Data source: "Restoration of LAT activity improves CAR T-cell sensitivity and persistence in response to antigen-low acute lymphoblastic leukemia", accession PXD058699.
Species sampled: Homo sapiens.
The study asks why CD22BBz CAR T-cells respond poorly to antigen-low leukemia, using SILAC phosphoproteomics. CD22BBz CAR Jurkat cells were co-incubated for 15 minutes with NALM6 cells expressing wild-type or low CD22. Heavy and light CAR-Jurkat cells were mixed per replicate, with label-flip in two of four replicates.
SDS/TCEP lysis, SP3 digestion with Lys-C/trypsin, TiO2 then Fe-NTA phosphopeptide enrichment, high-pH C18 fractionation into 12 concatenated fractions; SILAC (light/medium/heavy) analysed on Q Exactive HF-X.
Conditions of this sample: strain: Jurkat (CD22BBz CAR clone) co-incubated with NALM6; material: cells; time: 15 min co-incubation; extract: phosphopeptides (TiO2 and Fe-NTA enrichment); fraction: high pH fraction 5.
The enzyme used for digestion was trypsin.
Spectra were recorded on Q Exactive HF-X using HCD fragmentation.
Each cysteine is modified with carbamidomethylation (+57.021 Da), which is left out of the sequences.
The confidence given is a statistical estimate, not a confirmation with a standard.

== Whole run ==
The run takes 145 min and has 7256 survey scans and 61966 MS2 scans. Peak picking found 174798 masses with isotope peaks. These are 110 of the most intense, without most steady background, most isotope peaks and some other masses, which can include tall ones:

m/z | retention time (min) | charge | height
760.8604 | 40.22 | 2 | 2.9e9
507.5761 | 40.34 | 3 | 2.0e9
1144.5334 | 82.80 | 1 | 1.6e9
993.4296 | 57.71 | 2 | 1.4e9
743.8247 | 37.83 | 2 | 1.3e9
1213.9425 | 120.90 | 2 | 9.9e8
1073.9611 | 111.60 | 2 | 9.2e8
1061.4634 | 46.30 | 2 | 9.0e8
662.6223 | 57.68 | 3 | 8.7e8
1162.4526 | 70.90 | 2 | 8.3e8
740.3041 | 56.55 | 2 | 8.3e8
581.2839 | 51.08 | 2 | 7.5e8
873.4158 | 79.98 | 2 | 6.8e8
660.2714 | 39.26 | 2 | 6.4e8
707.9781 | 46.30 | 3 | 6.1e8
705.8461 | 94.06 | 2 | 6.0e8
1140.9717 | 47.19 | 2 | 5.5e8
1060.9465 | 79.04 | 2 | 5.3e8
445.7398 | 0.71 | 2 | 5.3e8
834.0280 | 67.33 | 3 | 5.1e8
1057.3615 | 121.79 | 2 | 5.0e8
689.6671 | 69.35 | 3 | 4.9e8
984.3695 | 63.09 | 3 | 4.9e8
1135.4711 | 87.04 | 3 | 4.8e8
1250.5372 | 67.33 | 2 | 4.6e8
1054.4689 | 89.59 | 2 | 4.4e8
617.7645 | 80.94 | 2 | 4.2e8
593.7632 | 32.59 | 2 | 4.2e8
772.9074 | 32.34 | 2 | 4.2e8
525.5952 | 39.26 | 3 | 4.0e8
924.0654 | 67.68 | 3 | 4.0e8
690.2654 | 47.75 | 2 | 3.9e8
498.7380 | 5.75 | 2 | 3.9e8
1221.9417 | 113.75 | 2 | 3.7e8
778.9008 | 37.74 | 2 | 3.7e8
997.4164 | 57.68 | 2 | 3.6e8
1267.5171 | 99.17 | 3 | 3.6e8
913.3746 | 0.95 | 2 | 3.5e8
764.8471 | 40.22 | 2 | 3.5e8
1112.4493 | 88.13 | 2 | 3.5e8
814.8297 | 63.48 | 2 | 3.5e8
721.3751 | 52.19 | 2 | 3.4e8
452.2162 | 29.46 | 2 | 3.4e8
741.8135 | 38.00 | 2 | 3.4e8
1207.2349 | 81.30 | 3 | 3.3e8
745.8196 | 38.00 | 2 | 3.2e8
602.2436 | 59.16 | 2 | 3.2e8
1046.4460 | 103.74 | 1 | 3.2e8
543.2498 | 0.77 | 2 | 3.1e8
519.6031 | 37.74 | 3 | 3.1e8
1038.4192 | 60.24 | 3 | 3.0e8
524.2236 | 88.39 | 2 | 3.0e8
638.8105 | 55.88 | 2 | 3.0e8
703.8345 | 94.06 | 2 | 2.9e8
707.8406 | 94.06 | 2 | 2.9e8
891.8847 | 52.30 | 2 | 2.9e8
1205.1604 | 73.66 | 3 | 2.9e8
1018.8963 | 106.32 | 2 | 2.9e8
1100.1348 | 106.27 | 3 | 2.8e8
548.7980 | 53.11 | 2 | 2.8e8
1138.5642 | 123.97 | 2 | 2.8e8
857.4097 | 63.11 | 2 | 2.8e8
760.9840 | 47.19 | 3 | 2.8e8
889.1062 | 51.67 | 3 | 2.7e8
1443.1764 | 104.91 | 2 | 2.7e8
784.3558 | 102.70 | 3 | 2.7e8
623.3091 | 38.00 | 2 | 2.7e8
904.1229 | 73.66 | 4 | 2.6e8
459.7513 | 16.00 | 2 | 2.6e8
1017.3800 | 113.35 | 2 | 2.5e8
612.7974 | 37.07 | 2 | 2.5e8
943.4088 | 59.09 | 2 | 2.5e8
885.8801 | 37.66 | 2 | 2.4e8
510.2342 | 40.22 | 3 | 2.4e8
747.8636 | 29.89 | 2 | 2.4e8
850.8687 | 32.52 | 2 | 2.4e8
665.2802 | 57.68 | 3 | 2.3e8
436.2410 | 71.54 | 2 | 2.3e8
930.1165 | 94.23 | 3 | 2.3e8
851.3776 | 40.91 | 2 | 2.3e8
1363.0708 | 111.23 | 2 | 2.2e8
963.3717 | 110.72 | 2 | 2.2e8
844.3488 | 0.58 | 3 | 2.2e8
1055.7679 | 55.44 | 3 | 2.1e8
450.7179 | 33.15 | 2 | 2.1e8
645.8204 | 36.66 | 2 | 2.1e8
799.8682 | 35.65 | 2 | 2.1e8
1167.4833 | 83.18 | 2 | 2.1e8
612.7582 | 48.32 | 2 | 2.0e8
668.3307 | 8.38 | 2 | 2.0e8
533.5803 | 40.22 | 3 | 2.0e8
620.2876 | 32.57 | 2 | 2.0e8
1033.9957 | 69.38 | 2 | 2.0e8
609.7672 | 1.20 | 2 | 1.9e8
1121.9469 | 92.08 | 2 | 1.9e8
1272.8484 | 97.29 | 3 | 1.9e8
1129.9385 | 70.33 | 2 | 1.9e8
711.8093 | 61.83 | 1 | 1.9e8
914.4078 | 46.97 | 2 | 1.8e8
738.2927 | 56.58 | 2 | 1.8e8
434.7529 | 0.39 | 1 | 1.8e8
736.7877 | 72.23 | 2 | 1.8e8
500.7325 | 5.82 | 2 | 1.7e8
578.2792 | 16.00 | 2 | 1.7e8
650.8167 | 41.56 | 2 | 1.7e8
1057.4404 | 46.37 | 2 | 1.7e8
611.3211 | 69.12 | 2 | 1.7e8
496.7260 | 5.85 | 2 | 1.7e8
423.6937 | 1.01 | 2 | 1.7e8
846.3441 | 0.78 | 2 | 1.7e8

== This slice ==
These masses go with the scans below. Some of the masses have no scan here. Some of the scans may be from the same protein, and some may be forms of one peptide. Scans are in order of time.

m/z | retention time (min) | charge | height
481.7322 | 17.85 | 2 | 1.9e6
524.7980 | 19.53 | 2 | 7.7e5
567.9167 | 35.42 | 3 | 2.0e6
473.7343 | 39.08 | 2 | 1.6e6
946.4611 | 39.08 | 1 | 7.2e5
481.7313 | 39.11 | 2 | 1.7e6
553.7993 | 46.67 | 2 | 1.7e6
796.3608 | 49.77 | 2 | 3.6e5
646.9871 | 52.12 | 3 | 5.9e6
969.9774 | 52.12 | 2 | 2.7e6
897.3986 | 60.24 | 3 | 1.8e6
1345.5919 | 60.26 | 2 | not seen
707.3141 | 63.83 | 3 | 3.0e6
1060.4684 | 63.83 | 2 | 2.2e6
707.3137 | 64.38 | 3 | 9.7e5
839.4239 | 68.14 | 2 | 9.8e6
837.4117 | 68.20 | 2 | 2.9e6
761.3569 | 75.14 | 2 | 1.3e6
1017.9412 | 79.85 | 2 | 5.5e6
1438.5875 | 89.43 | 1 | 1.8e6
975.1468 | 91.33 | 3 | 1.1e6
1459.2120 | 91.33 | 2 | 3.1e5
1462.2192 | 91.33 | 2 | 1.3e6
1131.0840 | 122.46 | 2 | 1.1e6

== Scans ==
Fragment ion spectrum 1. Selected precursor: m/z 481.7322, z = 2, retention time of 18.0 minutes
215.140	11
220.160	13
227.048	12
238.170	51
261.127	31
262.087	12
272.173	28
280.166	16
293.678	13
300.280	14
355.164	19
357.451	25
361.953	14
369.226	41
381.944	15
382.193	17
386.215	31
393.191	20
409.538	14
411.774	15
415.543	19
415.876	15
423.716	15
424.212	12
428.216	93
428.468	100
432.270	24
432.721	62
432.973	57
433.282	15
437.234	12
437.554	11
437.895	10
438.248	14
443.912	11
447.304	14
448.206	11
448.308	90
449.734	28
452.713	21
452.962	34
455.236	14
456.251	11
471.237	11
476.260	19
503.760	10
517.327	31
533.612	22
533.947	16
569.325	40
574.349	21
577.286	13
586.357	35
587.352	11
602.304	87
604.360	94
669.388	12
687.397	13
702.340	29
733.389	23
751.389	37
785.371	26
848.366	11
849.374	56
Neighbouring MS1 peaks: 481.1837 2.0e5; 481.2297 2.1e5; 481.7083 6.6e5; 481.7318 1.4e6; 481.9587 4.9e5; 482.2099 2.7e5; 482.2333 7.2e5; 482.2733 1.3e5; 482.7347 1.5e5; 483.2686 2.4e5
Top hit: IM(ox)SS(ph)PLSK(+4)
P(correct): 95%
Lower-ranked matches: IM(ox)S(ph)SPLSK(+4) - 5%
Protein: Ribosomal protein uL24-like (RPL26L1, Q9UNX3) (or a close relative)
Annotated peaks for the leading candidate:
238.170: y_2
448.308: y_4
702.340: y_6
849.374: y_7
261.127: b_2
220.160: y_2-H2O
517.327: y_5-H3PO4
604.360: y_6-H3PO4
785.371: y_7-CH4SO
449.734: precursor-CH4SO++

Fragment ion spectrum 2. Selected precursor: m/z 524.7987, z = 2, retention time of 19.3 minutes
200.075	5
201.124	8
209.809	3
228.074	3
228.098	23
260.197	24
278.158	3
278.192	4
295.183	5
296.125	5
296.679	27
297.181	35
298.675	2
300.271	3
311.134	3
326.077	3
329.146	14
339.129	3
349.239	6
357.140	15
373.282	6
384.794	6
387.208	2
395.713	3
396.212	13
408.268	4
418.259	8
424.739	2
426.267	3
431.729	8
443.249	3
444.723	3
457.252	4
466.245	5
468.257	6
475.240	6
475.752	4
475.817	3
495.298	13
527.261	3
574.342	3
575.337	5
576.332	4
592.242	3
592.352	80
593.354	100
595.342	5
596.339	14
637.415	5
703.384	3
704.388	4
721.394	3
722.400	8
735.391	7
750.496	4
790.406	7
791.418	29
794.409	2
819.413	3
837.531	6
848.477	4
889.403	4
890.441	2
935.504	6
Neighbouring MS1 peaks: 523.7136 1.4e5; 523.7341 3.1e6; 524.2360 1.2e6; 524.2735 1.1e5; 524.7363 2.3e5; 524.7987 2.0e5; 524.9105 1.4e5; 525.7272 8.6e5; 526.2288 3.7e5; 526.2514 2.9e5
Top hit: ISLSK(+4)S(ph)PTK(+4)
P(correct): 60%
Protein: DBIRD complex subunit ZNF326 (ZNF326, Q5BKZ1), if the peptide is right
Annotated peaks:
349.239: y_3
735.391: y_6
848.477: y_7
424.739: y_7++
935.504: y_8
468.257: y_8++
201.124: b_2
418.259: y_4-H3PO4
637.415: y_6-H3PO4
750.496: y_7-H3PO4
837.531: y_8-H3PO4
475.817: precursor-H3PO4++

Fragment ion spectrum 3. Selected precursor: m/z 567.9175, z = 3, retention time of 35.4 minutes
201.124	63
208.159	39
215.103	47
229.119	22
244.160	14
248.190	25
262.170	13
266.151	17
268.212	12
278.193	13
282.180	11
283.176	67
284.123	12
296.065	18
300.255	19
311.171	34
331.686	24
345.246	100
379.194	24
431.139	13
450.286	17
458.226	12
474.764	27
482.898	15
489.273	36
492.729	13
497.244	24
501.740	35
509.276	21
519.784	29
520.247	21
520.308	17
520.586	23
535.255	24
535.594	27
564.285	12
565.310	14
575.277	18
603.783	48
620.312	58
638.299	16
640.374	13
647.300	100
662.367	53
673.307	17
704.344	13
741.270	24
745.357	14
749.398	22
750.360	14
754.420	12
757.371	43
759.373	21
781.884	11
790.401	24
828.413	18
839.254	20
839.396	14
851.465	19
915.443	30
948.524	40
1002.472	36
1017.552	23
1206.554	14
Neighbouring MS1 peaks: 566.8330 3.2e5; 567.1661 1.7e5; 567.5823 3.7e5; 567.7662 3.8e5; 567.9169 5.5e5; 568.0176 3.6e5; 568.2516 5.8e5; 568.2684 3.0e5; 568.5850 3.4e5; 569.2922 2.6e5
Top hit: NT(ph)LSGFSSAHMGSHGK(+4)
P(correct): 98%
Protein: Myotubularin-related protein 5 (SBF1, O95248)
Annotated peaks:
208.159: y_2
489.273: y_5
620.312: y_6
757.371: y_7
379.194: y_7++
828.413: y_8
915.443: y_9
458.226: y_9++
1002.472: y_10
501.740: y_10++
575.277: y_11++
1206.554: y_12
603.783: y_12++
647.300: y_13++
296.065: b_2
638.299: y_13-H2O++
745.357: y_15-H3PO4++
311.171: b_3-H3PO4
492.729: b_10-H3PO4++
535.255: precursor-H3PO4+++
535.594: precursor-H3PO4+++ isotope

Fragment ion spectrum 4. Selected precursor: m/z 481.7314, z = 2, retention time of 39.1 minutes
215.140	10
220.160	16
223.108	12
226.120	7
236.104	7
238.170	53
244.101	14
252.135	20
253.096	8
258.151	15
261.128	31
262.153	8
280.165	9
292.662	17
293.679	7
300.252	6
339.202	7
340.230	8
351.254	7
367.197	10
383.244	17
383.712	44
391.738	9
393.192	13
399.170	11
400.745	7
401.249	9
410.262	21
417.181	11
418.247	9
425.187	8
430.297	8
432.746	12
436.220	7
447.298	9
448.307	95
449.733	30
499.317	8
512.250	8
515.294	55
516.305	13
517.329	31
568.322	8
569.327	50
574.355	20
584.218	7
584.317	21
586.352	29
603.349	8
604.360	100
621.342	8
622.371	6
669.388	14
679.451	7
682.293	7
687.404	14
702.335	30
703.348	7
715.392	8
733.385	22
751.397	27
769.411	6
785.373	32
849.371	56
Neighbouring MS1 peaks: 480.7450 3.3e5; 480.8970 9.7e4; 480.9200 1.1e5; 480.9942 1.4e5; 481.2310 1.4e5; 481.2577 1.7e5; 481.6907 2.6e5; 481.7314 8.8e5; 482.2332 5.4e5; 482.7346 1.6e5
Same precursor as scan 1, but 21 min later. Recurring here: that scan's b_2, y_2, y_4, y_6 and y_7.
Top hit: IM(ox)SS(ph)PLSK(+4)
P(correct): 95%
Protein: Ribosomal protein uL24-like (RPL26L1, Q9UNX3) (or a close relative)
Annotated peaks:
238.170: y_2
351.254: y_3
448.307: y_4
702.335: y_6
849.371: y_7
425.187: y_7++
261.128: b_2
220.160: y_2-H2O
430.297: y_4-H2O
517.329: y_5-H3PO4
604.360: y_6-H3PO4
751.397: y_7-H3PO4
785.373: y_7-CH4SO
393.192: y_7-CH4SO++
417.181: b_4-H3PO4
432.746: precursor-H3PO4++
449.733: precursor-CH4SO++

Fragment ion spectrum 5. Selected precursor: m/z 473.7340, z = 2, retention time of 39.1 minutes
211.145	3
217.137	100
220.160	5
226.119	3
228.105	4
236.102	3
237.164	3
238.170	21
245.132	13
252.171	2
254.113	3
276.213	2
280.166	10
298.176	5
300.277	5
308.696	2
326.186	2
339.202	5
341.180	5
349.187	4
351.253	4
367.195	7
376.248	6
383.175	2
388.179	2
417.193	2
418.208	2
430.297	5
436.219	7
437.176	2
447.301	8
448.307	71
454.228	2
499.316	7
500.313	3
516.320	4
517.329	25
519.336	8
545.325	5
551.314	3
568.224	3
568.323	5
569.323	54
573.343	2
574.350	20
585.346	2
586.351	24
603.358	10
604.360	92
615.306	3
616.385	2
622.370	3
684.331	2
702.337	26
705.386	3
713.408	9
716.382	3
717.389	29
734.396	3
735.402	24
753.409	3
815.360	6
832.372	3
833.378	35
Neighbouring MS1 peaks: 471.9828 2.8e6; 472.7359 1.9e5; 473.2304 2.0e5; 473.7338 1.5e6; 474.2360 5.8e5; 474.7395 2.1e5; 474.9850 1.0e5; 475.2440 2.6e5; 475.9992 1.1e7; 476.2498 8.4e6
Against scan 4, the neutral mass is about 15.99 Da lighter. The peaks in common include scan 4's y_2, y_3, y_4 and y_6. Shifted by that mass, divided by the ion's charge: that scan's b_2 to 245.132, y_7 to 833.378, y_7++ to 417.193.
Top hit: IMSS(ph)PLSK(+4)
P(correct): 99%
Protein: Ribosomal protein uL24-like (RPL26L1, Q9UNX3) (or a close relative)
Annotated peaks:
238.170: y_2
351.253: y_3
448.307: y_4
615.306: y_5
702.337: y_6
833.378: y_7
417.193: y_7++
245.132: b_2
220.160: y_2-H2O
430.297: y_4-H2O
517.329: y_5-H3PO4
604.360: y_6-H3PO4
684.331: y_6-H2O
735.402: y_7-H3PO4
815.360: y_7-H2O
217.137: a_2
211.145: int(PL)
280.166: int(PLS-H2O)
298.176: int(PLS)

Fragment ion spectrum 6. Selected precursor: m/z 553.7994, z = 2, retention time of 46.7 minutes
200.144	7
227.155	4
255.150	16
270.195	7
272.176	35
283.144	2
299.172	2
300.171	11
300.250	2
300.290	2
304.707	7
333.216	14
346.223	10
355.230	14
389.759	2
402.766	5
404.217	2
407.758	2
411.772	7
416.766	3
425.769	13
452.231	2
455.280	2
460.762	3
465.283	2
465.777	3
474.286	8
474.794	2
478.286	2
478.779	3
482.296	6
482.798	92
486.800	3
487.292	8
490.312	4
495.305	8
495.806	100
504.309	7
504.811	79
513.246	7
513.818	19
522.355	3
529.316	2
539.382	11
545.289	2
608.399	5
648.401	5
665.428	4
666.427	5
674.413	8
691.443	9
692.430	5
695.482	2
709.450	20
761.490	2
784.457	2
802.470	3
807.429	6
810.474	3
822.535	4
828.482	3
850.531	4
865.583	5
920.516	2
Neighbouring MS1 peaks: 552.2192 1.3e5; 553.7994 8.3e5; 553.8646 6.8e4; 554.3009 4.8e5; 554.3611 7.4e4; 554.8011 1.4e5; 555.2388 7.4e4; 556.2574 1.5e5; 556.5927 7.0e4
Top hit: WLTS(ph)PVR(+6)R(+6)
P(correct): 98%
Protein: Kalirin (KALRN, O60229) (or a close relative)
Annotated peaks:
539.382: y_4
270.195: y_4++
807.429: y_6
404.217: y_6++
920.516: y_7
460.762: y_7++
300.171: b_2
522.355: y_4-NH3
608.399: y_5-H3PO4
304.707: y_5-H3PO4++
709.450: y_6-H3PO4
355.230: y_6-H3PO4++
822.535: y_7-H3PO4
411.772: y_7-H3PO4++
828.482: b_7-H3PO4
272.176: a_2
504.811: precursor-H3PO4++
545.289: precursor-NH3++

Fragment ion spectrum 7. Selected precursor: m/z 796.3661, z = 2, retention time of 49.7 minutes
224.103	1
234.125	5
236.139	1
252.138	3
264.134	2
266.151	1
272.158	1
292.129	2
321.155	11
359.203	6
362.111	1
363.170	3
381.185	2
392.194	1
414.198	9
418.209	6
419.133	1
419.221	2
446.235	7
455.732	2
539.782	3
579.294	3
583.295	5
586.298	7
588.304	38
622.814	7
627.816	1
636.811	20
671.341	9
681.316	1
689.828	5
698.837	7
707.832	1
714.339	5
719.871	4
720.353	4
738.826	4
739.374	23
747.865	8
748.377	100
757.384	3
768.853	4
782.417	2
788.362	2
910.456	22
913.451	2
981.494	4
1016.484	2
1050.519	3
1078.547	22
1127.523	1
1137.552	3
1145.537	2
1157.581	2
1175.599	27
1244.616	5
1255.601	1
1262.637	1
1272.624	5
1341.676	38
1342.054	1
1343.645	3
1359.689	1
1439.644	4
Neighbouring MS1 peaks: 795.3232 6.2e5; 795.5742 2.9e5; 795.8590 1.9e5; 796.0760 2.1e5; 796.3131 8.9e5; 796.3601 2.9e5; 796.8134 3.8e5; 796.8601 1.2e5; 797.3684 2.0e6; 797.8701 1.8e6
Top hit: no confident match

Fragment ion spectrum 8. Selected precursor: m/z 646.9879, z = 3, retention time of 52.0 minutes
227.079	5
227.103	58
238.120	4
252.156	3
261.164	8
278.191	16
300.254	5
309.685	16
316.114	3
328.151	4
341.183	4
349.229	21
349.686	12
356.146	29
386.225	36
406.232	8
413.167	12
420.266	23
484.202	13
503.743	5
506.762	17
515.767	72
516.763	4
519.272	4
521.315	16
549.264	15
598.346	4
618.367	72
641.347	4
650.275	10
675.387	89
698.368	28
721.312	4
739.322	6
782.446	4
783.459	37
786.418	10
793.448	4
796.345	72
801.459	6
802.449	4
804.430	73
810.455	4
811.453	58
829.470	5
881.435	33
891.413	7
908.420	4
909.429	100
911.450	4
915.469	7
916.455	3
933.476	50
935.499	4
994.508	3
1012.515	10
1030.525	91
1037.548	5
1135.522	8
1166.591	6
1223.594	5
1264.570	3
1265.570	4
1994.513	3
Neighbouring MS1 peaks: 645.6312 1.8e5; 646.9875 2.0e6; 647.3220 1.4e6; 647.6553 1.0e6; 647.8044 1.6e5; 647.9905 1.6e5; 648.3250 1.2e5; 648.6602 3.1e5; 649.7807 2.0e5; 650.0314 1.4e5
Top hit: R(+6)GPS(ph)PSAGLPEEGPTAAPR(+6)
P(correct): 99%
Protein: TRIO and F-actin-binding protein (TRIOBP, Q9H2D6)
Annotated peaks:
278.191: y_2
349.229: y_3
420.266: y_4
521.315: y_5
618.367: y_6
309.685: y_6++
675.387: y_7
804.430: y_8
933.476: y_9
1030.525: y_10
515.767: y_10++
484.202: b_4
739.322: b_7
796.345: b_8
909.429: b_9
503.743: b_10++
1135.522: b_11
1264.570: b_12
252.156: y_5-H2O++
786.418: y_8-H2O
915.469: y_9-H2O
916.455: y_9-NH3
1012.515: y_10-H2O
506.762: y_10-H2O++
386.225: b_4-H3PO4
650.275: b_6-H2O
641.347: b_7-H3PO4
721.312: b_7-H2O
698.368: b_8-H3PO4
349.686: b_8-H3PO4++
811.453: b_9-H3PO4
891.413: b_9-H2O
406.232: b_9-H3PO4++
1037.548: b_11-H3PO4
519.272: b_11-H3PO4++
1166.591: b_12-H3PO4
881.435: a_9
227.103: int(PE)
316.114: int(EEG)
341.183: int(PTAA)
356.146: int(PEE)
413.167: int(PEEG)
1265.570: b_12 isotope

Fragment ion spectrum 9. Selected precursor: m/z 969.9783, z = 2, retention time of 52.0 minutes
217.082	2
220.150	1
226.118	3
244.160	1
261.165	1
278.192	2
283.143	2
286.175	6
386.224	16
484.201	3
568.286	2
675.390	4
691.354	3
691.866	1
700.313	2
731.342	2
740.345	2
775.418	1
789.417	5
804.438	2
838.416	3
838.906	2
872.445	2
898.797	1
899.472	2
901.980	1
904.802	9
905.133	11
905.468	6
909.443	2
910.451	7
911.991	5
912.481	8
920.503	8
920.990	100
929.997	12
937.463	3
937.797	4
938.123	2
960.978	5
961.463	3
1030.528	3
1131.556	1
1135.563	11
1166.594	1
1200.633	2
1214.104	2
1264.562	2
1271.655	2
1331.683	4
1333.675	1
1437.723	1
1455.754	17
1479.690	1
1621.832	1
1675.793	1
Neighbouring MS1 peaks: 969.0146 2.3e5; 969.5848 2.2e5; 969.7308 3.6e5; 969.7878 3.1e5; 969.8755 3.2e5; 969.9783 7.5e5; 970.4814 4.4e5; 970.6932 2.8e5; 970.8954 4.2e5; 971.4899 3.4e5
The same neutral mass as scan 8, at another charge and at about the same time. The peaks in common include that scan's b_4, b_12, y_2, y_7, y_8 and y_10.
Top hit: R(+6)GPS(ph)PSAGLPEEGPTAAPR(+6)
P(correct): 90%
Protein: TRIO and F-actin-binding protein (TRIOBP, Q9H2D6)
Annotated peaks:
278.192: y_2
675.390: y_7
804.438: y_8
1030.528: y_10
1200.633: y_12
1455.754: y_15
220.150: b_2
484.201: b_4
1264.562: b_12
261.165: y_2-NH3
1621.832: y_17-H3PO4
386.224: b_4-H3PO4
1166.594: b_12-H3PO4
920.990: precursor-H3PO4++
960.978: precursor-H2O++
961.463: precursor-NH3++

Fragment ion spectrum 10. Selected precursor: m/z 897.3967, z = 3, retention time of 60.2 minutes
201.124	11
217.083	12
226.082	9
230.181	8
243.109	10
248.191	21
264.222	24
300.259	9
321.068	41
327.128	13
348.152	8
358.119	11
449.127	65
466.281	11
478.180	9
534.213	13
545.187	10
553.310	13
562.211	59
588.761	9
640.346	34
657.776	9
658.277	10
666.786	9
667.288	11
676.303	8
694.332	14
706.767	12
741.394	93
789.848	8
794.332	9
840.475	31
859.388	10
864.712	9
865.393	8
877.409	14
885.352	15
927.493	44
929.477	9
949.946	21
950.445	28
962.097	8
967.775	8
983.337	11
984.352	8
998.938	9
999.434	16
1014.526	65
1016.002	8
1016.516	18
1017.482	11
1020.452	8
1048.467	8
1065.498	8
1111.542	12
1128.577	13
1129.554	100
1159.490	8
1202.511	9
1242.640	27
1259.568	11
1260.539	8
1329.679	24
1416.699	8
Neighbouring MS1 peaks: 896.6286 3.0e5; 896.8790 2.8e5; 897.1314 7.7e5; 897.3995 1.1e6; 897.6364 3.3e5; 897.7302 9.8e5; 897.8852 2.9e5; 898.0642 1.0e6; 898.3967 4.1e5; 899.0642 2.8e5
Top hit: CCQLK(+4)PGGDS(ph)SSSLDSSVTSSSDIK(+4)
P(correct): 70%
Lower-ranked matches: CCQLK(+4)PGGDSS(ph)SSLDSSVTSSSDIK(+4) - 25%
Protein: Folliculin-interacting protein 1 (FNIP1, Q8TF40)
Annotated peaks for the leading candidate:
264.222: y_2
466.281: y_4
553.310: y_5
640.346: y_6
741.394: y_7
927.493: y_9
1014.526: y_10
1129.554: y_11
1242.640: y_12
1329.679: y_13
1416.699: y_14
998.938: y_20++
321.068: b_2
449.127: b_3
562.211: b_4
694.332: b_5
1020.452: b_9
1111.542: y_11-H2O
949.946: y_20-H3PO4++
1016.002: y_21-H3PO4++
545.187: b_4-NH3
588.761: b_11-H3PO4++
789.848: b_15-H3PO4++
534.213: a_4
201.124: int(SL)
230.181: int(K(+4)P)
327.128: int(PGGD)
950.445: y_20-H3PO4++ isotope
999.434: y_20++ isotope

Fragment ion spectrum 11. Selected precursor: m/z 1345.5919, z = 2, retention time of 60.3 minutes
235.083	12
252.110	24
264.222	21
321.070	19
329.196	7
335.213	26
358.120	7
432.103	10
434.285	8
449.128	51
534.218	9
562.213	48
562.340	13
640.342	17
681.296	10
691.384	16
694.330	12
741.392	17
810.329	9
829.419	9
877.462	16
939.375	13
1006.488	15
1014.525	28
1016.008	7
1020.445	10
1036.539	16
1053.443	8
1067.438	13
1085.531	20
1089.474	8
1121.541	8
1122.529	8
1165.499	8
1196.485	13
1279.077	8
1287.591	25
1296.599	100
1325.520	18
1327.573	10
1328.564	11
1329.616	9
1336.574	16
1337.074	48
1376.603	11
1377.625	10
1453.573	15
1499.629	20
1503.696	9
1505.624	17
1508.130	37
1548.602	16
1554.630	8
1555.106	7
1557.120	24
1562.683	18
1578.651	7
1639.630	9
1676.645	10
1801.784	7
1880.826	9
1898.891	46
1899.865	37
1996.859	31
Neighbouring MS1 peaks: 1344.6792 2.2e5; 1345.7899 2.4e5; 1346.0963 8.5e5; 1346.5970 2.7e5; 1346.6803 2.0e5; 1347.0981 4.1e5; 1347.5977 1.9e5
Top hit: CCQLK(+4)PGGDS(ph)SSSLDSSVTSSSDIK(+4)
P(correct): 30%
Lower-ranked matches: CCQLK(+4)PGGDSSSS(ph)LDSSVTSSSDIK(+4) - 20%; CCQLK(+4)PGGDSSS(ph)SLDSSVTSSSDIK(+4) - 20%; CCQLK(+4)PGGDSS(ph)SSLDSSVTSSSDIK(+4) - 15%
Protein: Folliculin-interacting protein 1 (FNIP1, Q8TF40)
Annotated peaks for the leading candidate:
264.222: y_2
640.342: y_6
741.392: y_7
1014.525: y_10
1996.859: y_20
1121.541: y_22++
321.070: b_2
449.128: b_3
562.213: b_4
694.330: b_5
1020.445: b_9
1676.645: b_15
1898.891: y_20-H3PO4
1016.008: y_21-H3PO4++
432.103: b_3-NH3
1089.474: b_10-H3PO4
534.218: a_4
1296.599: precursor-H3PO4++
1336.574: precursor-H2O++
1337.074: precursor-NH3++

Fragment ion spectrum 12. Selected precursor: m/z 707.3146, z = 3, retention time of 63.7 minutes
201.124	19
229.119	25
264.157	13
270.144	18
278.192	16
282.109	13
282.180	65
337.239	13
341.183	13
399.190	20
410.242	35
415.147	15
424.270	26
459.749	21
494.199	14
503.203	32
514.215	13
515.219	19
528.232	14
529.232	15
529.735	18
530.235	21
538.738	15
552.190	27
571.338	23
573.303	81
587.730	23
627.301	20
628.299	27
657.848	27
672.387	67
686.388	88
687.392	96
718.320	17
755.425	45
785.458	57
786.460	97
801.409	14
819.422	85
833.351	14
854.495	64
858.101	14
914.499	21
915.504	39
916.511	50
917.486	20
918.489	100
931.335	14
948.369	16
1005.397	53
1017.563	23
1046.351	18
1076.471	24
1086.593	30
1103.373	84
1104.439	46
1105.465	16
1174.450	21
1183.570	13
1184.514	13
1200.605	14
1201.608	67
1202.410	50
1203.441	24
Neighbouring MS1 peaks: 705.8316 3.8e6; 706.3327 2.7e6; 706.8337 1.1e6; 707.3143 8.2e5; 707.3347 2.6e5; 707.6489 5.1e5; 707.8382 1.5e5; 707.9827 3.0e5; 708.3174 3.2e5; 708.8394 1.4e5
Top hit: AGDR(+6)NS(ph)EDDGVVM(ox)TFSSVK(+4)
P(correct): 99%
Protein: Protein AATF (AATF, Q9NY61)
Annotated peaks:
337.239: y_3
424.270: y_4
571.338: y_5
672.387: y_6
819.422: y_7
918.489: y_8
459.749: y_8++
1017.563: y_9
1046.351: b_9
1103.373: b_10
552.190: b_10++
755.425: y_7-CH4SO
801.409: y_7-H2O
854.495: y_8-CH4SO
718.320: b_7-H3PO4
833.351: b_8-H3PO4
948.369: b_9-H3PO4
1005.397: b_10-H3PO4
503.203: b_10-H3PO4++

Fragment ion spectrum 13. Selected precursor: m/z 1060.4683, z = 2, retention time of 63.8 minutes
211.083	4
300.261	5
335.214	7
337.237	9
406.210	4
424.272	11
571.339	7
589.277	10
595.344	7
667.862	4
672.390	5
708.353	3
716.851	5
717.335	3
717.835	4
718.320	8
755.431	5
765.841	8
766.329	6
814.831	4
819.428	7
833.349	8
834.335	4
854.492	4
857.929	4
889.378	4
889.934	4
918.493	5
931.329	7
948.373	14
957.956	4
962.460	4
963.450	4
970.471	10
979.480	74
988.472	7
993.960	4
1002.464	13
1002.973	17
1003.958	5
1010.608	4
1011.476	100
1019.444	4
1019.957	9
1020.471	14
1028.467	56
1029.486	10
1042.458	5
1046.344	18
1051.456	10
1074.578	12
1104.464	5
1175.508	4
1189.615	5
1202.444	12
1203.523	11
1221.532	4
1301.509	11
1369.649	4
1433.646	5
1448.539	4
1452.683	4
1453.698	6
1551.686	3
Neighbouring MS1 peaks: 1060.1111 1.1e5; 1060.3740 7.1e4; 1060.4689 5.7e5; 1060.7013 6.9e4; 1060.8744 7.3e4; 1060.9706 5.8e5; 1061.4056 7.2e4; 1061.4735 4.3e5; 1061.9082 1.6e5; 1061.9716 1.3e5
Same neutral mass as scan 12, in a different charge state and at about the same time. Shared peaks include that scan's b_9, y_3, y_4, y_5, y_6, y_7 and y_8.
Top hit: AGDR(+6)NS(ph)EDDGVVM(ox)TFSSVK(+4)
P(correct): 99%
Protein: Protein AATF (AATF, Q9NY61)
Annotated peaks:
337.237: y_3
424.272: y_4
571.339: y_5
672.390: y_6
819.428: y_7
918.493: y_8
1074.578: y_10
1189.615: y_11
717.335: y_13++
406.210: b_4
931.329: b_8
1046.344: b_9
1202.444: b_11
1301.509: b_12
1448.539: b_13
854.492: y_8-CH4SO
889.934: y_16-H3PO4++
589.277: b_6-H3PO4
718.320: b_7-H3PO4
833.349: b_8-H3PO4
948.373: b_9-H3PO4
1104.464: b_11-H3PO4
1203.523: b_12-H3PO4
1011.476: precursor-H3PO4++
1028.467: precursor-CH4SO++
1051.456: precursor-H2O++
717.835: y_13++ isotope

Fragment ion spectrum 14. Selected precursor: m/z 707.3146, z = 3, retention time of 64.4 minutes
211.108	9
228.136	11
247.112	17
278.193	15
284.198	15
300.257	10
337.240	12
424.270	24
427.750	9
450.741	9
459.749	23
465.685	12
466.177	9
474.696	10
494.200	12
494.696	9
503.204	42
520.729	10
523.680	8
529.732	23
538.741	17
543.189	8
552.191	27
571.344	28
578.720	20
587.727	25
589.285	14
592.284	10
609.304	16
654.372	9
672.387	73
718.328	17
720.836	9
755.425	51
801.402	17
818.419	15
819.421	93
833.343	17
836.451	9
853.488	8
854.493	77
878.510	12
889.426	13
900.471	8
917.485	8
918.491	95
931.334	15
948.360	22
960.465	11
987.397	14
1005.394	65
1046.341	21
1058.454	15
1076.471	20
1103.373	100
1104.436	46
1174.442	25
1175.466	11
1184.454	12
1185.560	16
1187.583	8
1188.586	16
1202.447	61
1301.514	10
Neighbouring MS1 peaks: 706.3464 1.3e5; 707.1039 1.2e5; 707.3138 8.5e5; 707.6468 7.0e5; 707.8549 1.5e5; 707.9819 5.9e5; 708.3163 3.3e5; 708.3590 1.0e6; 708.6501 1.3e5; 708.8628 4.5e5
Same precursor as scan 12. Recurring here: that scan's b_10++, y_3, y_4, y_5, y_6, y_7, y_8 and y_8++.
Top hit: AGDR(+6)NS(ph)EDDGVVM(ox)TFSSVK(+4)
P(correct): 99%
Protein: Protein AATF (AATF, Q9NY61)
Annotated peaks:
337.240: y_3
424.270: y_4
571.344: y_5
672.387: y_6
819.421: y_7
918.491: y_8
459.749: y_8++
931.334: b_8
1046.341: b_9
523.680: b_9++
1103.373: b_10
552.191: b_10++
1202.447: b_11
1301.514: b_12
654.372: y_6-H2O
755.425: y_7-CH4SO
801.402: y_7-H2O
854.493: y_8-CH4SO
900.471: y_8-H2O
427.750: y_8-CH4SO++
450.741: y_8-H2O++
589.285: b_6-H3PO4
718.328: b_7-H3PO4
833.343: b_8-H3PO4
474.696: b_9-H3PO4++
1005.394: b_10-H3PO4
503.204: b_10-H3PO4++
543.189: b_10-H2O++
1174.442: a_11
247.112: int(VM(ox))

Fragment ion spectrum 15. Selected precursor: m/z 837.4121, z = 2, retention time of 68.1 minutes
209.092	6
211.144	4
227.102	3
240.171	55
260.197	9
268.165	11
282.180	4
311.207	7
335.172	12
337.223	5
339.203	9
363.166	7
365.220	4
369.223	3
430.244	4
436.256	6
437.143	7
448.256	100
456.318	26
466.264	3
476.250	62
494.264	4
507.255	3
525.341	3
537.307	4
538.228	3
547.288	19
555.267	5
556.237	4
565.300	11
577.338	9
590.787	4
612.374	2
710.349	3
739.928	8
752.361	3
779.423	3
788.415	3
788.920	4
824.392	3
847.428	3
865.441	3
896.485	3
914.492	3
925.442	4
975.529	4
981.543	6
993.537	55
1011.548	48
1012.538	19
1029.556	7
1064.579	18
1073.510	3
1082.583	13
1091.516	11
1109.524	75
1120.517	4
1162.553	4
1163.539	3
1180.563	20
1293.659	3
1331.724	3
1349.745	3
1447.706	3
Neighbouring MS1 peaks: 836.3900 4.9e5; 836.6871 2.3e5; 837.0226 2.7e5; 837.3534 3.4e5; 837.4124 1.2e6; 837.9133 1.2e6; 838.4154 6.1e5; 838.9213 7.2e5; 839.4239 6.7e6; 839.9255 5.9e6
Top hit: EPGPIAPSTNSS(ph)PVLK
P(correct): 85%
Lower-ranked matches: EPGPIAPSTNS(ph)SPVLK - 15%
Protein: Separin (ESPL1, Q14674)
Annotated peaks for the leading candidate:
260.197: y_2
456.318: y_4
710.349: y_6
824.392: y_7
925.442: y_8
1109.524: y_10
555.267: y_10++
1180.563: y_11
590.787: y_11++
1293.659: y_12
1447.706: y_14
227.102: b_2
494.264: b_5
565.300: b_6
525.341: y_5-H3PO4
612.374: y_6-H3PO4
914.492: y_9-H3PO4
1011.548: y_10-H3PO4
1091.516: y_10-H2O
1082.583: y_11-H3PO4
1162.553: y_11-H2O
1163.539: y_11-NH3
1349.745: y_14-H3PO4
209.092: b_2-H2O
363.166: b_4-H2O
476.250: b_5-H2O
547.288: b_6-H2O
1120.517: b_12-H3PO4
466.264: a_5
537.307: a_6
788.415: precursor-H3PO4++
211.144: int(PI)
268.165: int(GPI)
282.180: int(PIA)
339.203: int(GPIA)
365.220: int(PGPI)
436.256: int(PGPIA)
788.920: precursor-H3PO4++ isotope

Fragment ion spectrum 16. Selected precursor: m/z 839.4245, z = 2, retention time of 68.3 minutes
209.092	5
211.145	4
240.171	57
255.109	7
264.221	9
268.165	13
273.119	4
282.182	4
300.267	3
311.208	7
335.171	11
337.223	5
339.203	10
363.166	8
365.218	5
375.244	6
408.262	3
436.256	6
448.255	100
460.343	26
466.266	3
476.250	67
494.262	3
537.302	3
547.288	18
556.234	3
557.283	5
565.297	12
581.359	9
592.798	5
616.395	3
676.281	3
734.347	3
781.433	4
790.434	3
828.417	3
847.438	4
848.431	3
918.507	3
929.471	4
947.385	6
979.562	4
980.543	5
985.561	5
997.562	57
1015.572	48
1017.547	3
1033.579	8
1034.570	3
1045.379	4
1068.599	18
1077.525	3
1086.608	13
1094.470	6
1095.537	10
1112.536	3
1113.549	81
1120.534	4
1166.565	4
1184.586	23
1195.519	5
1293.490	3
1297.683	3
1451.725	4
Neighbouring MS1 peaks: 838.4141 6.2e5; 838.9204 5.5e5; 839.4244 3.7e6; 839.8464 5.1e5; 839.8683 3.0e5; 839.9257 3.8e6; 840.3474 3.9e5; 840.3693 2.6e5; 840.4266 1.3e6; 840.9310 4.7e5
Compared with scan 15, this peptide measures about 4.02 Da heavier. Recurring here: that scan's b_5 and b_6. Moved by the same mass: scan 15's y_2 to 264.221, y_4 to 460.343, y_7 to 828.417, y_8 to 929.471, y_10 to 1113.549.
Top hit: EPGPIAPSTNSS(ph)PVLK(+4)
P(correct): 75%
Lower-ranked matches: EPGPIAPSTNS(ph)SPVLK(+4) - 20%
Protein: Separin (ESPL1, Q14674)
Annotated peaks for the leading candidate:
264.221: y_2
460.343: y_4
828.417: y_7
929.471: y_8
1113.549: y_10
557.283: y_10++
1184.586: y_11
592.798: y_11++
1297.683: y_12
1451.725: y_14
494.262: b_5
565.297: b_6
616.395: y_6-H3PO4
918.507: y_9-H3PO4
1015.572: y_10-H3PO4
1095.537: y_10-H2O
1086.608: y_11-H3PO4
1166.565: y_11-H2O
209.092: b_2-H2O
363.166: b_4-H2O
476.250: b_5-H2O
547.288: b_6-H2O
1120.534: b_12-H3PO4
466.266: a_5
537.302: a_6
790.434: precursor-H3PO4++
211.145: int(PI)
268.165: int(GPI)
282.182: int(PIA)
339.203: int(GPIA)
365.218: int(PGPI)
436.256: int(PGPIA)

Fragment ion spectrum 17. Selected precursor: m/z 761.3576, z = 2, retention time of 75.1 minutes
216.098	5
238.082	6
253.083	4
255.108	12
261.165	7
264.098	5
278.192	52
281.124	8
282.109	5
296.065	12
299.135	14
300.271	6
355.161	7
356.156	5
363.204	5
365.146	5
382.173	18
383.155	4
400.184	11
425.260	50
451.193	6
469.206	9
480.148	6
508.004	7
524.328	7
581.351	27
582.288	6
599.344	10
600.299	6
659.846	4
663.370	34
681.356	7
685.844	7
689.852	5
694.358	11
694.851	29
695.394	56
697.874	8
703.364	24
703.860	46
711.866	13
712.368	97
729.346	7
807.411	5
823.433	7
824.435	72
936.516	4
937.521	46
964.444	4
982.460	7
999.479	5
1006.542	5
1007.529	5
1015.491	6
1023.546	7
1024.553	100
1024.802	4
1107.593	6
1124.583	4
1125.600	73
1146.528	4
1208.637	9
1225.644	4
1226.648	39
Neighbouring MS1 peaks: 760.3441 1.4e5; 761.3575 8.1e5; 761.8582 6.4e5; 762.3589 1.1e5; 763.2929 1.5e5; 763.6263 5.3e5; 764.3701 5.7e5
Top hit: S(ph)QTTSLENGVFPR(+6)
P(correct): 99%
Protein: Folliculin-interacting protein 1 (FNIP1, Q8TF40)
Annotated peaks:
278.192: y_2
425.260: y_3
524.328: y_4
581.351: y_5
695.394: y_6
824.435: y_7
937.521: y_8
1024.553: y_9
1125.600: y_10
1226.648: y_11
296.065: b_2
261.165: y_2-NH3
807.411: y_7-NH3
1006.542: y_9-H2O
1007.529: y_9-NH3
1107.593: y_10-H2O
1208.637: y_11-H2O
299.135: b_3-H3PO4
400.184: b_4-H3PO4
480.148: b_4-H2O
600.299: b_6-H3PO4
729.346: b_7-H3PO4
999.479: b_10-H3PO4
712.368: precursor-H3PO4++

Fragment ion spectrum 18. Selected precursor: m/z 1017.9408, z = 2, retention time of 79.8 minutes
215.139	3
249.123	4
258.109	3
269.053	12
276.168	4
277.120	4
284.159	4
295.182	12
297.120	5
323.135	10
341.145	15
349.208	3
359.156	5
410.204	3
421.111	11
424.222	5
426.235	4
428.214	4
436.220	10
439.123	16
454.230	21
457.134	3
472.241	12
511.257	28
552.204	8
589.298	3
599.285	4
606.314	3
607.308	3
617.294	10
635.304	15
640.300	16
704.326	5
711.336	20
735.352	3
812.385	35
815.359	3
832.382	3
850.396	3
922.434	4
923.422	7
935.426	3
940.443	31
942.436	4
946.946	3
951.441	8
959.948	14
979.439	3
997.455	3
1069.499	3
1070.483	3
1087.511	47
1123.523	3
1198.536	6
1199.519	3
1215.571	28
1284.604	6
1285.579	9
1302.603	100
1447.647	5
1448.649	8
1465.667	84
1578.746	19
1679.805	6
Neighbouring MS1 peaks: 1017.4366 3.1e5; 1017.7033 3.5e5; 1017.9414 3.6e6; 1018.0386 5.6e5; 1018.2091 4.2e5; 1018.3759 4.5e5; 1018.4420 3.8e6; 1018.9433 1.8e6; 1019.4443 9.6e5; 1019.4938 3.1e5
Top hit: ST(ph)STLYSQFQTAESENR(+6)
P(correct): 75%
Lower-ranked matches: S(ph)TSTLYSQFQTAESENR(+6) - 20%
Protein: Myotubularin-related protein 5 (SBF1, O95248)
Annotated peaks for the leading candidate:
295.182: y_2
424.222: y_3
511.257: y_4
640.300: y_5
711.336: y_6
812.385: y_7
940.443: y_8
1087.511: y_9
1215.571: y_10
1302.603: y_11
1465.667: y_12
1578.746: y_13
1679.805: y_14
269.053: b_2
457.134: b_4
922.434: y_8-H2O
923.422: y_8-NH3
1069.499: y_9-H2O
1070.483: y_9-NH3
1198.536: y_10-NH3
599.285: y_10-H2O++
1285.579: y_11-NH3
1447.647: y_12-H2O
1448.649: y_12-NH3
258.109: b_3-H3PO4
359.156: b_4-H3PO4
439.123: b_4-H2O
472.241: b_5-H3PO4
552.204: b_5-H2O
635.304: b_6-H3PO4
850.396: b_8-H3PO4
997.455: b_9-H3PO4
215.139: int(TL)

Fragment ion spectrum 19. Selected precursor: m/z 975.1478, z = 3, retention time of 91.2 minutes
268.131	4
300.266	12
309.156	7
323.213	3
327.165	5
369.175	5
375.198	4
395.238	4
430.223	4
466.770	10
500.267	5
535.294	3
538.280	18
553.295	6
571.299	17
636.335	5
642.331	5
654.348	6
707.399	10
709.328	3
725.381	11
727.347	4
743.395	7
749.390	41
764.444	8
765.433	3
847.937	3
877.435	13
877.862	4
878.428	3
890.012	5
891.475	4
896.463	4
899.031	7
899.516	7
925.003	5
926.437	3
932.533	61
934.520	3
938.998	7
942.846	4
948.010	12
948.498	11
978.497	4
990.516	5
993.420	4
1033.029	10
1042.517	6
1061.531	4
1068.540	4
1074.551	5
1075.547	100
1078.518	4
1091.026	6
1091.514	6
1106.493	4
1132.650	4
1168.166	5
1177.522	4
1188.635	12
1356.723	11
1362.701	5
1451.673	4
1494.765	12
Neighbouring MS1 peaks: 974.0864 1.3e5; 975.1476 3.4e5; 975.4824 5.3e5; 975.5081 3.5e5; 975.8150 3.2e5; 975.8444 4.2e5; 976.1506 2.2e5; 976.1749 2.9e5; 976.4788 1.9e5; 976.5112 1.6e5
Top hit: TAPTSTIAPGVVM(ox)ASS(ph)PALPTQPAEEAAR(+6)
P(correct): 70%
Lower-ranked matches: TAPTSTIAPGVVM(ox)AS(ph)SPALPTQPAEEAAR(+6) - 20%
Protein: Cyclic AMP-responsive element-binding protein 1 (CREB1, P16220)
Annotated peaks for the leading candidate:
323.213: y_3
749.390: y_7
375.198: y_7++
978.497: y_9
1075.547: y_10
538.280: y_10++
1188.635: y_11
1356.723: y_13
1091.026: y_21++
743.395: b_8
430.223: y_8-H2O++
1362.701: y_28-H3PO4++
654.348: b_7-H2O
725.381: b_8-H2O
309.156: int(PTQ-H2O)
327.165: int(PTQ)

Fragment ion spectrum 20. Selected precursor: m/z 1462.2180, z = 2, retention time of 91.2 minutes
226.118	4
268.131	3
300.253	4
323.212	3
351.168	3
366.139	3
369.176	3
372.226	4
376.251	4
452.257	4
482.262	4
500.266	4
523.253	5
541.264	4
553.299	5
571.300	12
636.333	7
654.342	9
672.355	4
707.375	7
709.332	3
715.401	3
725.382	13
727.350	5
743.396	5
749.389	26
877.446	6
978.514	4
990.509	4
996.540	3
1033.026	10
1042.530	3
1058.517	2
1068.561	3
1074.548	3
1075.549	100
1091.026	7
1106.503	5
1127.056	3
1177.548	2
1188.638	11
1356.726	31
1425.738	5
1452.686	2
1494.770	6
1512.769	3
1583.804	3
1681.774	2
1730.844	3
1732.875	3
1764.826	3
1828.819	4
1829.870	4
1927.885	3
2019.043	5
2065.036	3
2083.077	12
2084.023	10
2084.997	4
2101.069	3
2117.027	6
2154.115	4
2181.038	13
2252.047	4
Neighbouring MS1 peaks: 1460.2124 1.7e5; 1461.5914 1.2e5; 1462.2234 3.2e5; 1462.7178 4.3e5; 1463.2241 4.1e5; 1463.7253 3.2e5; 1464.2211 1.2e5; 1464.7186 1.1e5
Top hit: TAPTSTIAPGVVM(ox)ASS(ph)PALPTQPAEEAAR(+6)
P(correct): 95%
Protein: Cyclic AMP-responsive element-binding protein 1 (CREB1, P16220)
Annotated peaks:
323.212: y_3
452.257: y_4
749.389: y_7
877.446: y_8
978.514: y_9
1075.549: y_10
1188.638: y_11
1356.726: y_13
1681.774: y_16
1828.819: y_17
1927.885: y_18
2084.023: y_20
2181.038: y_21
1091.026: y_21++
2252.047: y_22
672.355: b_7
743.396: b_8
996.540: b_11
1058.517: y_10-NH3
1425.738: y_14-H3PO4
1512.769: y_15-H3PO4
1583.804: y_16-H3PO4
1730.844: y_17-H3PO4
1764.826: y_17-CH4SO
2083.077: y_21-H3PO4
2117.027: y_21-CH4SO
2154.115: y_22-H3PO4
541.264: b_6-H2O
654.342: b_7-H2O
725.382: b_8-H2O
715.401: a_8
226.118: int(QP)

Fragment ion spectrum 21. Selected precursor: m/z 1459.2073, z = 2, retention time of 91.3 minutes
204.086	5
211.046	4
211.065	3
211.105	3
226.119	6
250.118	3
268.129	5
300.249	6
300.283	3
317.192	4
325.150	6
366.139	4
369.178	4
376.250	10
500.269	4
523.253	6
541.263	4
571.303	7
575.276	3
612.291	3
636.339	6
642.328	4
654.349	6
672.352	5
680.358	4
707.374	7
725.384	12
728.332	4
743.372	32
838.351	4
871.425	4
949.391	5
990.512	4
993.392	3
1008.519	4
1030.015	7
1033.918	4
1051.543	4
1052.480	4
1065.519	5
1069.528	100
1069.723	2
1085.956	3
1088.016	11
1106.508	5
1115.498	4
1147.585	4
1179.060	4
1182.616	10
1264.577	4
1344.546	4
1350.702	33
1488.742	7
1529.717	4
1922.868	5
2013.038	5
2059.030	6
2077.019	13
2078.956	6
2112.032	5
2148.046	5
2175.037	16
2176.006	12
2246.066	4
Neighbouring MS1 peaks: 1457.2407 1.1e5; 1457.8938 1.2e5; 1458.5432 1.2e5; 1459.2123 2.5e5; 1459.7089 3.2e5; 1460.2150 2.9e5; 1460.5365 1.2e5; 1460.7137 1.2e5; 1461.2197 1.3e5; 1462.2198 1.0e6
Against scan 20, the neutral mass is about 6.02 Da lighter. Recurring here: that scan's b_7. Shifted by that mass: that scan's y_3 to 317.192, y_7 to 743.372, y_8 to 871.425, y_10 to 1069.528, y_11 to 1182.616.
Top hit: TAPTSTIAPGVVM(ox)ASS(ph)PALPTQPAEEAAR
P(correct): 75%
Lower-ranked matches: TAPTSTIAPGVVM(ox)AS(ph)SPALPTQPAEEAAR - 10%
Protein: Cyclic AMP-responsive element-binding protein 1 (CREB1, P16220)
Annotated peaks for the leading candidate:
317.192: y_3
575.276: y_5
743.372: y_7
871.425: y_8
1069.528: y_10
1182.616: y_11
1350.702: y_13
1088.016: y_21++
2246.066: y_22
672.352: b_7
2175.037: b_22
1052.480: y_10-NH3
990.512: y_20-H3PO4++
2077.019: y_21-H3PO4
2148.046: y_22-H3PO4
541.263: b_6-H2O
654.349: b_7-H2O
725.384: b_8-H2O
226.119: int(QP)
500.269: int(PTSTI)

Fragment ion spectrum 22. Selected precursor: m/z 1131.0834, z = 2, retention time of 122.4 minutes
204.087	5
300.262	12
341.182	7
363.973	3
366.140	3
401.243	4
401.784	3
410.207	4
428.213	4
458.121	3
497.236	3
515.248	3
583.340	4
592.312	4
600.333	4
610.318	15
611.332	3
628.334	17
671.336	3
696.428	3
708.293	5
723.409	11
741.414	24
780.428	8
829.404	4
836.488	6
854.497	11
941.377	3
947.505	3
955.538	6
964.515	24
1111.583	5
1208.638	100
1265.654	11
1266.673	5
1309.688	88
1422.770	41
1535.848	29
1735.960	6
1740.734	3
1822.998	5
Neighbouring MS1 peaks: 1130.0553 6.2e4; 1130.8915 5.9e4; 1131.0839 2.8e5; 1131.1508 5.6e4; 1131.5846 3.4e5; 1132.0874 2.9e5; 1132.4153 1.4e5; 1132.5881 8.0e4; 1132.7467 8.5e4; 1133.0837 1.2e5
Top hit: S(ph)ASLSSLLITPFPSPNSSLTR(+6)
P(correct): 80%
Lower-ranked matches: SAS(ph)LSSLLITPFPSPNSSLTR(+6) - 20%
Protein: Folliculin-interacting protein 1 (FNIP1, Q8TF40)
Annotated peaks for the leading candidate:
780.428: y_7
964.515: y_9
1111.583: y_10
1208.638: y_11
1309.688: y_12
1422.770: y_13
1535.848: y_14
1735.960: y_16
1822.998: y_17
341.182: b_4-H3PO4
428.213: b_5-H3PO4
515.248: b_6-H3PO4
628.334: b_7-H3PO4
708.293: b_7-H2O
741.414: b_8-H3PO4
854.497: b_9-H3PO4
955.538: b_10-H3PO4

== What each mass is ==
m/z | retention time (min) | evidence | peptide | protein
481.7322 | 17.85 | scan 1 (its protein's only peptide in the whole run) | IM(ox)SS(ph)PLSK(+4) (site uncertain) | RPL26L1 (or a close relative) (rests on one peptide)
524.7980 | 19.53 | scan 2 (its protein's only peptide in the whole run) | ISLSK(+4)S(ph)PTK(+4) (uncertain) | ZNF326, if the peptide is right (rests on one peptide)
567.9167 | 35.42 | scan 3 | NT(ph)LSGFSSAHMGSHGK(+4) | SBF1
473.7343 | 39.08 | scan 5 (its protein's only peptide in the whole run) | IMSS(ph)PLSK(+4) | RPL26L1 (or a close relative) (rests on one peptide)
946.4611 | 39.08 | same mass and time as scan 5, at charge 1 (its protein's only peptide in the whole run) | IMSS(ph)PLSK(+4) | RPL26L1 (or a close relative) (rests on one peptide)
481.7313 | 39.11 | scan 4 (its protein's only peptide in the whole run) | IM(ox)SS(ph)PLSK(+4) | RPL26L1 (or a close relative) (rests on one peptide)
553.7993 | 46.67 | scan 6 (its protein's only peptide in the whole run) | WLTS(ph)PVR(+6)R(+6) | KALRN (or a close relative) (rests on one peptide)
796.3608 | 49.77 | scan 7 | unassigned | -
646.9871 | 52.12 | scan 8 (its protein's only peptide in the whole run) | R(+6)GPS(ph)PSAGLPEEGPTAAPR(+6) | TRIOBP (rests on one peptide)
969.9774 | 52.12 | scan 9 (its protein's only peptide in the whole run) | R(+6)GPS(ph)PSAGLPEEGPTAAPR(+6) | TRIOBP (rests on one peptide)
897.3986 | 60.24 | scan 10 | CCQLK(+4)PGGDS(ph)SSSLDSSVTSSSDIK(+4) (site uncertain) | FNIP1
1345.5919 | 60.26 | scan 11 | CCQLK(+4)PGGDS(ph)SSSLDSSVTSSSDIK(+4) (site uncertain) | FNIP1
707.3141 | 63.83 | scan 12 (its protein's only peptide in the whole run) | AGDR(+6)NS(ph)EDDGVVM(ox)TFSSVK(+4) | AATF (rests on one peptide)
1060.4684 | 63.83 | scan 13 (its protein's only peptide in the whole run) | AGDR(+6)NS(ph)EDDGVVM(ox)TFSSVK(+4) | AATF (rests on one peptide)
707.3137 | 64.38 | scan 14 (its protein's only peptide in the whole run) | AGDR(+6)NS(ph)EDDGVVM(ox)TFSSVK(+4) | AATF (rests on one peptide)
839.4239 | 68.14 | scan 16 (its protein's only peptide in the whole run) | EPGPIAPSTNSS(ph)PVLK(+4) (site uncertain) | ESPL1 (rests on one peptide)
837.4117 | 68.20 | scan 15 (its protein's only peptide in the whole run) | EPGPIAPSTNSS(ph)PVLK (site uncertain) | ESPL1 (rests on one peptide)
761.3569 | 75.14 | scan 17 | S(ph)QTTSLENGVFPR(+6) | FNIP1
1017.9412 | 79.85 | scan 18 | ST(ph)STLYSQFQTAESENR(+6) (site uncertain) | SBF1
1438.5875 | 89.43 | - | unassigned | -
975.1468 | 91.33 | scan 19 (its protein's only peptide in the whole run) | TAPTSTIAPGVVM(ox)ASS(ph)PALPTQPAEEAAR(+6) (site uncertain) | CREB1 (rests on one peptide)
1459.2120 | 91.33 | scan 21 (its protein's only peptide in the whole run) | TAPTSTIAPGVVM(ox)ASS(ph)PALPTQPAEEAAR (site uncertain) | CREB1 (rests on one peptide)
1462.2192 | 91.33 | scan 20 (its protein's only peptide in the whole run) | TAPTSTIAPGVVM(ox)ASS(ph)PALPTQPAEEAAR(+6) | CREB1 (rests on one peptide)
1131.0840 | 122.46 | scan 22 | S(ph)ASLSSLLITPFPSPNSSLTR(+6) (site uncertain) | FNIP1

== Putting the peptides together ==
- Scans 3 and 18: 2 peptides of Myotubularin-related protein 5 (SBF1, O95248). These scans cover residues 1263-1278 and 1747-1763 of its 1868 residues.
- Scans 10, 11, 17 and 22: 3 peptides of Folliculin-interacting protein 1 (FNIP1, Q8TF40). These scans cover residues 87-111, 259-279 and 292-304 of its 1166 residues.